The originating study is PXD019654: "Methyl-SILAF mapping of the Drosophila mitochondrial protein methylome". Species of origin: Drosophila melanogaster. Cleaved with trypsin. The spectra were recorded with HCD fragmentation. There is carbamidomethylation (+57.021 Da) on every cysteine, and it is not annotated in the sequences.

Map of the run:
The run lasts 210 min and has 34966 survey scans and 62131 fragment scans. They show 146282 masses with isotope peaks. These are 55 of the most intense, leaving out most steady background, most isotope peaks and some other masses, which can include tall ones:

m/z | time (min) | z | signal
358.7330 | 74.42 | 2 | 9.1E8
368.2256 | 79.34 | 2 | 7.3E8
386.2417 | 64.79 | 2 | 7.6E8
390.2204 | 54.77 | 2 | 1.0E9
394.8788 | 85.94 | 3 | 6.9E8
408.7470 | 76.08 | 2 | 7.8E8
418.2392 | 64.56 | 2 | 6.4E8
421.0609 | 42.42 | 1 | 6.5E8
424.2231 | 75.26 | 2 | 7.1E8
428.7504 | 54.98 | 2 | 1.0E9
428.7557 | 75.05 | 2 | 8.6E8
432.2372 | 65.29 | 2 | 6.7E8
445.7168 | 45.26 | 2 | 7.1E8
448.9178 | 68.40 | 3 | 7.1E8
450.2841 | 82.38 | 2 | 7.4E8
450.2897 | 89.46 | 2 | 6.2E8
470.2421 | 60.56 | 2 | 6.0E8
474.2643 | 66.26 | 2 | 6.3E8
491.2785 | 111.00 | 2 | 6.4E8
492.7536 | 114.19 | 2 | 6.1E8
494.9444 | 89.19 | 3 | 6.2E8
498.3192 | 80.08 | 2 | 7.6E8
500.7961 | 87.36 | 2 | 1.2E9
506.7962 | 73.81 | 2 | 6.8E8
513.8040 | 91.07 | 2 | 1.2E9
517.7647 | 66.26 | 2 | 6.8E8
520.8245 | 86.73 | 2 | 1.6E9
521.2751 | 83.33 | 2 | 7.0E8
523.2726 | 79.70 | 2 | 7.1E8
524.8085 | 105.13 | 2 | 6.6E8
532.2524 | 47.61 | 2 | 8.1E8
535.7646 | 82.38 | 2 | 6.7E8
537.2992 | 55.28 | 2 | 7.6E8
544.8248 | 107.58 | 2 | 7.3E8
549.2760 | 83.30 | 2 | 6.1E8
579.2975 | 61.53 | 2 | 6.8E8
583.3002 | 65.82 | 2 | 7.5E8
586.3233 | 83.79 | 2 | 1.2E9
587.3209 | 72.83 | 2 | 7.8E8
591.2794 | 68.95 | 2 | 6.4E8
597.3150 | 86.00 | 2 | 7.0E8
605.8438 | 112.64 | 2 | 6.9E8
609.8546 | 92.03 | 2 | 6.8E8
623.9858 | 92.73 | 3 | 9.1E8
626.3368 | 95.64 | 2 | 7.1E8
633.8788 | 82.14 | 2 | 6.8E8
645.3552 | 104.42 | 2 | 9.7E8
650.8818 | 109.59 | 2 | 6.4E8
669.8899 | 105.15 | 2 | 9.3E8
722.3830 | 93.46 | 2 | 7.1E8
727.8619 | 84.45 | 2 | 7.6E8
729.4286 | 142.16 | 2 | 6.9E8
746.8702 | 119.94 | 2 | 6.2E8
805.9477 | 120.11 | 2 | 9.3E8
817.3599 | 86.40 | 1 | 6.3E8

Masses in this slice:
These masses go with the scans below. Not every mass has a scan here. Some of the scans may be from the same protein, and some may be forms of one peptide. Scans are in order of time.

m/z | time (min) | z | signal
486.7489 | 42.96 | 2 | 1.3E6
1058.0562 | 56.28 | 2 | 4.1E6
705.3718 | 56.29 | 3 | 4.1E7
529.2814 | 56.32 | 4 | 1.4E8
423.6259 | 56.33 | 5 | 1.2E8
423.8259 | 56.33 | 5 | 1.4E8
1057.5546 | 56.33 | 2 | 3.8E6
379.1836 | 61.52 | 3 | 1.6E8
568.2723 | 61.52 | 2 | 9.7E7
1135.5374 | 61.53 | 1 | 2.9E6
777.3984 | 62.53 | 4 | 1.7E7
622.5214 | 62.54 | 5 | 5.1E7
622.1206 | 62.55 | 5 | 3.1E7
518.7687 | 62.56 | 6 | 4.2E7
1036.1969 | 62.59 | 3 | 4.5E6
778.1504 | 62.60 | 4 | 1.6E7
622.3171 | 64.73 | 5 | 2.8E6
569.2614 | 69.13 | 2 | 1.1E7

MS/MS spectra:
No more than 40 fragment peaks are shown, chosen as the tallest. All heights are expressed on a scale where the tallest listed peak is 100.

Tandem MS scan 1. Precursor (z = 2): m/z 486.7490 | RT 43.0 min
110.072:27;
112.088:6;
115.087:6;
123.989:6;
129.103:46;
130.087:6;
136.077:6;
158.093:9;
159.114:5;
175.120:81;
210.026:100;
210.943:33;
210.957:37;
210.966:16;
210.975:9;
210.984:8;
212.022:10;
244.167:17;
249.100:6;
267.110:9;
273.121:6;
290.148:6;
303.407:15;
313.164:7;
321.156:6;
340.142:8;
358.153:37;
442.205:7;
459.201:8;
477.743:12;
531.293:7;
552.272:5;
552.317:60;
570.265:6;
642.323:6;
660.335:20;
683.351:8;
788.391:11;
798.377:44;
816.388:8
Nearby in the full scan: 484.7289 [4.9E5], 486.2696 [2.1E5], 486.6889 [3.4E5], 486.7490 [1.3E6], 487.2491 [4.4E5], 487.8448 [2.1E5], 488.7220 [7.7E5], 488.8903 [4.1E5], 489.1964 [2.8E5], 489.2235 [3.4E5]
Assignment: [Formyl]-QREQLDR [probable]
Protein: ATP synthase F1 subunit epsilon (BcDNA:RE33866, Q0E8X8)
Assigned peaks: 112.088 [immonium R-NH3], 158.093 [y_1-NH3], 175.120 [y_1], 273.121 [y_2-NH3], 290.148 [y_2], 313.164 [b_2], 442.205 [b_3], 477.743 [p-H2O^2], 531.293 [y_4], 570.265 [b_4], 642.323 [y_5-H2O], 660.335 [y_5], 683.351 [b_5], 798.377 [b_6]

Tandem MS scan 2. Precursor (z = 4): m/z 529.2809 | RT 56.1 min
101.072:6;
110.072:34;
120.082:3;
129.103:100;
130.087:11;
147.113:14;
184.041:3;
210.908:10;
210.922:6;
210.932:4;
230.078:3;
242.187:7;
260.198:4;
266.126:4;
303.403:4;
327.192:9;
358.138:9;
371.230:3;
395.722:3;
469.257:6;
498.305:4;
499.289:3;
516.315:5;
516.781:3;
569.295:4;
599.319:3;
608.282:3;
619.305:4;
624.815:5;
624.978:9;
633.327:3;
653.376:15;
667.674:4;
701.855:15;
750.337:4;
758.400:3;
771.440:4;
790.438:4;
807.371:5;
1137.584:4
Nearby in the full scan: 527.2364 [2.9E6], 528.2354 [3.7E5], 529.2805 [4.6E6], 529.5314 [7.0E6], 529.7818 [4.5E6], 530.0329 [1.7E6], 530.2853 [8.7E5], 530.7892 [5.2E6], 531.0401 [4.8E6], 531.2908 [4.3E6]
Assignment: LKNDQIHQAEFHHQQIK [confident]
Protein: ATP synthase F1 subunit epsilon (BcDNA:RE33866, Q0E8X8)
Assigned peaks: 101.072 [immonium Q], 110.072 [immonium H], 120.082 [immonium F], 129.103 [y_1-H2O], 130.087 [y_1-NH3], 147.113 [y_1], 230.078 [ND internal], 242.187 [b_2], 260.198 [y_2], 266.126 [HQ internal], 327.192 [y_5^2], 358.138 [NDQ internal], 371.230 [y_3-NH3], 395.722 [y_6^2], 469.257 [y_7^2], 498.305 [y_4-H2O], 499.289 [y_4-NH3], 516.315 [y_4], 569.295 [y_9^2], 599.319 [b_5], 624.815 [y_10-NH3^2], 624.978 [y_15^3], 633.327 [y_10^2], 653.376 [y_5], 667.674 [y_16^3], 701.855 [y_11^2], 758.400 [y_12^2], 790.438 [y_6], 1137.584 [y_9]

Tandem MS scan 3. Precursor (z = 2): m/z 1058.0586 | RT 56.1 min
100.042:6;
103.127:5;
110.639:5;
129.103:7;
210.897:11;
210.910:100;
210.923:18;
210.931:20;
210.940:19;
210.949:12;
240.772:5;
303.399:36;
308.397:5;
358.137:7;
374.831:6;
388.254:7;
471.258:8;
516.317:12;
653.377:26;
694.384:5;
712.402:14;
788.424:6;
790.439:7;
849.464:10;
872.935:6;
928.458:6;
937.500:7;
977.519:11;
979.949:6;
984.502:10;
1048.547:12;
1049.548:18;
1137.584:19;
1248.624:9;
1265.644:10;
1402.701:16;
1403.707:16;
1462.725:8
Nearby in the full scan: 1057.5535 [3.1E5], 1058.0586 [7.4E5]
Assignment: LKNDQIHQAEFHHQQIK via the M+1 peak [confident]
Protein: ATP synthase F1 subunit epsilon (BcDNA:RE33866, Q0E8X8)
Assigned peaks: 129.103 [y_1-H2O], 358.137 [NDQ internal], 388.254 [y_3], 471.258 [b_4], 516.317 [y_4], 653.377 [y_5], 694.384 [b_6-H2O], 712.402 [b_6], 790.439 [y_6], 849.464 [b_7], 928.458 [y_15-NH3^2], 937.500 [y_7], 977.519 [b_8], 984.502 [b_16^2], 1048.547 [b_9], 1049.548 [b_9 M+1], 1137.584 [y_9], 1248.624 [y_10-NH3], 1265.644 [y_10], 1402.701 [y_11], 1403.707 [y_11 M+1]

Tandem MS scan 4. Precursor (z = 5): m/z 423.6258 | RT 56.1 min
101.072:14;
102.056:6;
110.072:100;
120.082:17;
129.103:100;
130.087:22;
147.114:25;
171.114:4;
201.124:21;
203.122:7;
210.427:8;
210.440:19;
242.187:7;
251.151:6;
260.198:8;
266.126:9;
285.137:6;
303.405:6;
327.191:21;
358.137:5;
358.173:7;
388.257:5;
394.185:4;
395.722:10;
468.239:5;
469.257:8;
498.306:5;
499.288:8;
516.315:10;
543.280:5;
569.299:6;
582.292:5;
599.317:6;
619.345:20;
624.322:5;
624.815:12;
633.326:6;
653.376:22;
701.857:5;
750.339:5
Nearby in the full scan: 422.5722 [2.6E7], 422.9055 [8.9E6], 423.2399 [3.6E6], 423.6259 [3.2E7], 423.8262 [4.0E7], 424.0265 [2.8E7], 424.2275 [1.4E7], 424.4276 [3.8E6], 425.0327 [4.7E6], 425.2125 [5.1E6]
Same neutral mass as scan 2, in a different charge state and at about the same time. Shared peaks include scan 2's y_4, y_5, y_5^2, y_6^2, y_7^2, y_9^2, y_10^2 and y_11^2.
Assignment: LKNDQIHQAEFHHQQIK [confident]
Protein: ATP synthase F1 subunit epsilon (BcDNA:RE33866, Q0E8X8)
Assigned peaks: 101.072 [immonium Q], 102.056 [immonium E], 110.072 [immonium H], 120.082 [immonium F], 129.103 [y_1-H2O], 130.087 [y_1-NH3], 147.114 [y_1], 242.187 [b_2], 251.151 [IH internal], 260.198 [y_2], 266.126 [HQ internal], 285.137 [FH internal], 327.191 [y_5^2], 358.137 [NDQ internal], 358.173 [KND internal], 388.257 [y_3], 394.185 [HQQ internal], 395.722 [y_6^2], 468.239 [y_11^3], 469.257 [y_7^2], 498.306 [y_4-H2O], 499.288 [y_4-NH3], 516.315 [y_4], 569.299 [y_9^2], 582.292 [b_5-NH3], 599.317 [b_5], 624.322 [y_10-H2O^2], 624.815 [y_10-NH3^2], 633.326 [y_10^2], 653.376 [y_5], 701.857 [y_11^2]

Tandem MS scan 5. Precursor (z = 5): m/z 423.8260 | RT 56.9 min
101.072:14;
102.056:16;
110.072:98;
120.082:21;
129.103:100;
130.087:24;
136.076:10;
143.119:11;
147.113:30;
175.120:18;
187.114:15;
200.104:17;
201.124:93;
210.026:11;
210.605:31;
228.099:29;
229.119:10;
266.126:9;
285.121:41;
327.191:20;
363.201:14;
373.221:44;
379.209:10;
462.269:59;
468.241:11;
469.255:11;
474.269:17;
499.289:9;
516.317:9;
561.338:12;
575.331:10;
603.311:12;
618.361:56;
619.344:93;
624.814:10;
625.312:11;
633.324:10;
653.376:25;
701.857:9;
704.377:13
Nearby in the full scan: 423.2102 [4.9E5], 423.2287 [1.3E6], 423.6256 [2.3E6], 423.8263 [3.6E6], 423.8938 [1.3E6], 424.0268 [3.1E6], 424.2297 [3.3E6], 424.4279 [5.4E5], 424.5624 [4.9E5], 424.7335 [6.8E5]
Assignment: LKNDQIHQAEFHHQQIK via the M+1 peak [probable]
Protein: ATP synthase F1 subunit epsilon (BcDNA:RE33866, Q0E8X8)
Assigned peaks: 101.072 [immonium Q], 102.056 [immonium E], 110.072 [immonium H], 120.082 [immonium F], 129.103 [y_1-H2O], 130.087 [y_1-NH3], 147.113 [y_1], 327.191 [y_5^2], 379.209 [QIH internal], 468.241 [y_11^3], 469.255 [y_7^2], 499.289 [y_4-NH3], 516.317 [y_4], 624.814 [y_10-NH3^2], 625.312 [y_10-NH3^2 M+1], 633.324 [y_10^2], 653.376 [y_5], 701.857 [y_11^2]

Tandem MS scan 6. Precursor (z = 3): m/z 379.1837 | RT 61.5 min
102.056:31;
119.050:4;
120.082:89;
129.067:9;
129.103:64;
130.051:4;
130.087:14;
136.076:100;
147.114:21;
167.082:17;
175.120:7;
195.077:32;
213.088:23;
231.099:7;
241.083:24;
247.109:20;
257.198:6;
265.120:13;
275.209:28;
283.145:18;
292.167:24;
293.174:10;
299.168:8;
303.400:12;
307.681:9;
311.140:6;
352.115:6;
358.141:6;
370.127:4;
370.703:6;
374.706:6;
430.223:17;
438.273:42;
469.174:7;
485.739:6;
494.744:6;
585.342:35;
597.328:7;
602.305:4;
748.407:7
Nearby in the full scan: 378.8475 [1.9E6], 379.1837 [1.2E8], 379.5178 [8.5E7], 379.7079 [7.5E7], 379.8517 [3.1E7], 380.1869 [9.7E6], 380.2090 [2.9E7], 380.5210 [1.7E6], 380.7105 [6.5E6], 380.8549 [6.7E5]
Assignment: EEEYFYKK [confident]
Protein: ATP synthase F1 subunit epsilon (BcDNA:RE33866, Q0E8X8)
Assigned peaks: 102.056 [a_1], 120.082 [immonium F], 129.103 [y_1-H2O], 130.087 [y_1-NH3], 136.076 [immonium Y], 147.114 [y_1], 231.099 [a_2], 241.083 [b_2-H2O], 257.198 [y_2-H2O], 275.209 [y_2], 283.145 [YF-CO internal], 292.167 [YK internal], 293.174 [y_4^2], 311.140 [YF internal], 370.127 [b_3-H2O], 374.706 [y_5^2], 430.223 [y_6-H2O^2], 438.273 [y_3], 494.744 [y_7-H2O^2], 585.342 [y_4], 748.407 [y_5]

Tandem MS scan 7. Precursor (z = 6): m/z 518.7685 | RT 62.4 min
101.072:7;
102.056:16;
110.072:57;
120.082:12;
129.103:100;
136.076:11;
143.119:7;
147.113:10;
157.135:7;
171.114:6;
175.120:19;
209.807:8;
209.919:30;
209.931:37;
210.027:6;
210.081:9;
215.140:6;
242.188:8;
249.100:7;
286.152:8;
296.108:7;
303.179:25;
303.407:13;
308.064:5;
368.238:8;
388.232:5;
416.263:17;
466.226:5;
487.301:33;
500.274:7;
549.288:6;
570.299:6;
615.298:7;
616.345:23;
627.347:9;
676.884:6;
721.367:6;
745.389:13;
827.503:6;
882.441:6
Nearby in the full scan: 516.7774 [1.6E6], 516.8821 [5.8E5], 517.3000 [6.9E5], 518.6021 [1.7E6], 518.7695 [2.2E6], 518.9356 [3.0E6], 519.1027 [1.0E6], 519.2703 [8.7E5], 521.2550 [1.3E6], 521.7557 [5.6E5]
Assignment: LKNDQIHQAEFHHQQIKEHEEAIQR via the M+1 peak [probable]
Protein: ATP synthase F1 subunit epsilon (BcDNA:RE33866, Q0E8X8)
Assigned peaks: 101.072 [immonium Q], 102.056 [immonium E], 110.072 [immonium H], 120.082 [immonium F], 175.120 [y_1], 242.188 [b_2], 286.152 [y_2-NH3], 303.179 [y_2], 416.263 [y_3], 487.301 [y_4], 549.288 [y_13^3], 570.299 [y_9^2], 616.345 [y_5], 745.389 [y_6], 882.441 [y_7]

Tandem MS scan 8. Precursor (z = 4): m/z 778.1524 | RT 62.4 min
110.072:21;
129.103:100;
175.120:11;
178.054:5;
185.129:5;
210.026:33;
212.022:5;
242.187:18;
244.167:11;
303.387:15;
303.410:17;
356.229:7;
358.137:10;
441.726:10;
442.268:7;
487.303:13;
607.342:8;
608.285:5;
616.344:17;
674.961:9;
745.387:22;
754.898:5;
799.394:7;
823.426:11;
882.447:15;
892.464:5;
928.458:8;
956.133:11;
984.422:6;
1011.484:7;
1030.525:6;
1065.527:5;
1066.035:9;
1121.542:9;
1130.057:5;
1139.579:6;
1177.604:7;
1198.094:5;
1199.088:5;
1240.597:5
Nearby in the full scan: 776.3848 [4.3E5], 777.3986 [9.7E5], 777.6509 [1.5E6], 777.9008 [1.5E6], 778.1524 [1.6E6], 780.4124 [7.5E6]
Assignment: LKNDQIHQAEFHHQQIKEHEEAIQR via the M+3 peak [confident]
Protein: ATP synthase F1 subunit epsilon (BcDNA:RE33866, Q0E8X8)
Assigned peaks: 110.072 [immonium H], 175.120 [y_1], 242.187 [b_2], 356.229 [b_3], 358.137 [NDQ internal], 441.726 [y_7^2], 487.303 [y_4], 616.344 [y_5], 745.387 [y_6], 754.898 [y_12^2], 823.426 [y_13^2], 882.447 [y_7], 1011.484 [y_8], 1065.527 [y_17^2], 1066.035 [y_17^2 M+1], 1139.579 [y_9], 1177.604 [b_10], 1198.094 [y_19^2]

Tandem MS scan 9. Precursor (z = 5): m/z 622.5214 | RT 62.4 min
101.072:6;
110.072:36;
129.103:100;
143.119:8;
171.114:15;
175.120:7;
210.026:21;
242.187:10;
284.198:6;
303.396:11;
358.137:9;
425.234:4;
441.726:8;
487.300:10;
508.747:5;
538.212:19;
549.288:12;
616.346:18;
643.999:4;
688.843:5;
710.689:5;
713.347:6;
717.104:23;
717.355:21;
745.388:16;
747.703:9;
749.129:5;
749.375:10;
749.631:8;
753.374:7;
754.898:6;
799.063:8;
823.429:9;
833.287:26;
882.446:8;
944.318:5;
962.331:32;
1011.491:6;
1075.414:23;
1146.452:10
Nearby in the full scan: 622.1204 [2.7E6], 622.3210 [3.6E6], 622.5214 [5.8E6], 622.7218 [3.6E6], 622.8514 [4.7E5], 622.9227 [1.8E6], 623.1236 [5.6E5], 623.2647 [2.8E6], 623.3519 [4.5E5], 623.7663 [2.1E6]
Assignment: LKNDQIHQAEFHHQQIKEHEEAIQR via the M+2 peak [confident]
Protein: ATP synthase F1 subunit epsilon (BcDNA:RE33866, Q0E8X8)
Assigned peaks: 101.072 [immonium Q], 110.072 [immonium H], 175.120 [y_1], 242.187 [b_2], 358.137 [NDQ internal], 425.234 [b_7^2], 441.726 [y_7^2], 487.300 [y_4], 549.288 [y_13^3], 616.346 [y_5], 643.999 [y_15^3], 710.689 [y_17^3], 745.388 [y_6], 753.374 [y_18^3], 754.898 [y_12^2], 799.063 [y_19^3], 823.429 [y_13^2], 882.446 [y_7], 1011.491 [y_8]

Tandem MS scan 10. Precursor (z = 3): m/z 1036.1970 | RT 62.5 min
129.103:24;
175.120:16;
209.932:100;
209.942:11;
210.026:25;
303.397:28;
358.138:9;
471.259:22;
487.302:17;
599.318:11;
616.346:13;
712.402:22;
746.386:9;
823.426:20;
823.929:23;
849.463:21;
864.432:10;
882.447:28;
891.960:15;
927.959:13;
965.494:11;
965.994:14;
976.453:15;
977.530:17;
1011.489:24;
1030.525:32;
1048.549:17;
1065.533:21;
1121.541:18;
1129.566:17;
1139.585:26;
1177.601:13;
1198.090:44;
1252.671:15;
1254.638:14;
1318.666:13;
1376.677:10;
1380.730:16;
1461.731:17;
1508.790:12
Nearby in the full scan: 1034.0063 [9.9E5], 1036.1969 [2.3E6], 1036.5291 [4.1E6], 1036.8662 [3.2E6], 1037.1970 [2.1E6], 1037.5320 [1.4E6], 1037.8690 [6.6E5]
Against scan 2, the neutral mass is about 992.47 Da heavier. Recurring here: scan 2's b_5. Moved by the same mass, divided by the ion's charge: that scan's y_1 to 1139.585 (y_9 here), y_2 to 1252.671 (y_10 here), y_4 to 1508.790 (y_12 here), y_5^2 to 823.426 (y_13^2 here), y_6^2 to 891.960 (y_14^2 here).
Assignment: LKNDQIHQAEFHHQQIKEHEEAIQR [confident]
Protein: ATP synthase F1 subunit epsilon (BcDNA:RE33866, Q0E8X8)
Assigned peaks: 175.120 [y_1], 358.138 [NDQ internal], 471.259 [b_4], 487.302 [y_4], 599.318 [b_5], 616.346 [y_5], 712.402 [b_6], 746.386 [y_12-NH3^2], 823.426 [y_13^2], 823.929 [y_13^2 M+1], 849.463 [b_7], 864.432 [y_7-H2O], 882.447 [y_7], 891.960 [y_14^2], 927.959 [b_15^2], 965.494 [y_15^2], 965.994 [y_15^2 M+1], 977.530 [b_8], 1011.489 [y_8], 1030.525 [p-NH3^3], 1065.533 [y_17^2], 1129.566 [y_18^2], 1139.585 [y_9], 1177.601 [b_10], 1198.090 [y_19^2], 1252.671 [y_10], 1254.638 [y_20^2], 1318.666 [y_21^2], 1380.730 [y_11], 1461.731 [b_12], 1508.790 [y_12]

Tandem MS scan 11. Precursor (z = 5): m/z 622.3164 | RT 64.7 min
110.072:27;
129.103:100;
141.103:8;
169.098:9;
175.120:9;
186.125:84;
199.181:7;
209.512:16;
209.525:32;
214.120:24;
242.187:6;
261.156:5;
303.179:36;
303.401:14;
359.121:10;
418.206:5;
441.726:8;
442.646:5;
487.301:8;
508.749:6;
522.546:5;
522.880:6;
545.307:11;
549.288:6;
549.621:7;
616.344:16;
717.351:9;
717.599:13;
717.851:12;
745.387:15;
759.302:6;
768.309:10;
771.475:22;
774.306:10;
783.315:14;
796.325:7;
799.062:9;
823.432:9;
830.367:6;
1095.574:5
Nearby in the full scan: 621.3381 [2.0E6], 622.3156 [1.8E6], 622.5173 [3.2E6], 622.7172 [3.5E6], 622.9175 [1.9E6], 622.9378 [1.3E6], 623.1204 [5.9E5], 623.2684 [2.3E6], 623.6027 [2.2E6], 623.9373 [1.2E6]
Compared with scan 10, this peptide measures about 0.98 Da heavier. The peaks in common include that scan's y_1, y_4, y_5 and y_13^2.
Assignment: LKN[Deamidated]DQIHQAEFHHQQIKEHEEAIQR [possible]; or LKNDQIHQ[Deamidated]AEFHHQQIKEHEEAIQR [unlikely]; or LKNDQ[Deamidated]IHQAEFHHQQIKEHEEAIQR [unlikely]; or LKNDQIHQAEFHHQQIKEHEEAIQR via the M+1 peak [unlikely]
The 1 Da shift has two readings: isotope or deamidation.
Protein: ATP synthase F1 subunit epsilon (BcDNA:RE33866, Q0E8X8)
Assigned peaks (best match): 110.072 [immonium H], 175.120 [y_1], 242.187 [b_2], 303.179 [y_2], 359.121 [N[Deamidated]DQ internal], 441.726 [y_7^2], 487.301 [y_4], 549.288 [y_13^3], 549.621 [y_13^3 M+1], 616.344 [y_5], 745.387 [y_6], 799.062 [y_19^3], 823.432 [y_13^2]

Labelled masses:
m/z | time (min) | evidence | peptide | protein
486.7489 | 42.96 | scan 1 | [Formyl]-QREQLDR | ATP synthase F1 subunit epsilon (Q0E8X8)
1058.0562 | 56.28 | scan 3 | LKNDQIHQAEFHHQQIK via the M+1 peak | ATP synthase F1 subunit epsilon (Q0E8X8)
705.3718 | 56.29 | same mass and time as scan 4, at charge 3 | LKNDQIHQAEFHHQQIK | ATP synthase F1 subunit epsilon (Q0E8X8)
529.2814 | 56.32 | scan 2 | LKNDQIHQAEFHHQQIK | ATP synthase F1 subunit epsilon (Q0E8X8)
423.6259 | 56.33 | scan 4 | LKNDQIHQAEFHHQQIK | ATP synthase F1 subunit epsilon (Q0E8X8)
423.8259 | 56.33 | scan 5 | LKNDQIHQAEFHHQQIK via the M+1 peak | ATP synthase F1 subunit epsilon (Q0E8X8)
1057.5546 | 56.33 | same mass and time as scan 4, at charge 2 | LKNDQIHQAEFHHQQIK | ATP synthase F1 subunit epsilon (Q0E8X8)
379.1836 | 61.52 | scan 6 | EEEYFYKK | ATP synthase F1 subunit epsilon (Q0E8X8)
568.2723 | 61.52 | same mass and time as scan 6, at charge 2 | EEEYFYKK | ATP synthase F1 subunit epsilon (Q0E8X8)
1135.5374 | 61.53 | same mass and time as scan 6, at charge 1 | EEEYFYKK | ATP synthase F1 subunit epsilon (Q0E8X8)
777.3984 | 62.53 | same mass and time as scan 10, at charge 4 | LKNDQIHQAEFHHQQIKEHEEAIQR | ATP synthase F1 subunit epsilon (Q0E8X8)
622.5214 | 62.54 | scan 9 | LKNDQIHQAEFHHQQIKEHEEAIQR via the M+2 peak | ATP synthase F1 subunit epsilon (Q0E8X8)
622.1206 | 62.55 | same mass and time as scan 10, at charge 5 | LKNDQIHQAEFHHQQIKEHEEAIQR | ATP synthase F1 subunit epsilon (Q0E8X8)
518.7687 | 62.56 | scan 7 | LKNDQIHQAEFHHQQIKEHEEAIQR via the M+1 peak | ATP synthase F1 subunit epsilon (Q0E8X8)
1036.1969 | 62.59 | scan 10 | LKNDQIHQAEFHHQQIKEHEEAIQR | ATP synthase F1 subunit epsilon (Q0E8X8)
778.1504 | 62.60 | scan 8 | LKNDQIHQAEFHHQQIKEHEEAIQR via the M+3 peak | ATP synthase F1 subunit epsilon (Q0E8X8)
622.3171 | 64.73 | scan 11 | LKN[Deamidated]DQIHQAEFHHQQIKEHEEAIQR (uncertain) | ATP synthase F1 subunit epsilon (Q0E8X8)
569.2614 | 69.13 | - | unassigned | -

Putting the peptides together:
- Scans 1, 2, 3, 4, 5, 6, 7, 8, 9, 10 and 11: 4 peptides of ATP synthase F1 subunit epsilon (BcDNA:RE33866, Q0E8X8). These scans cover residues 58-97 of its 107 residues.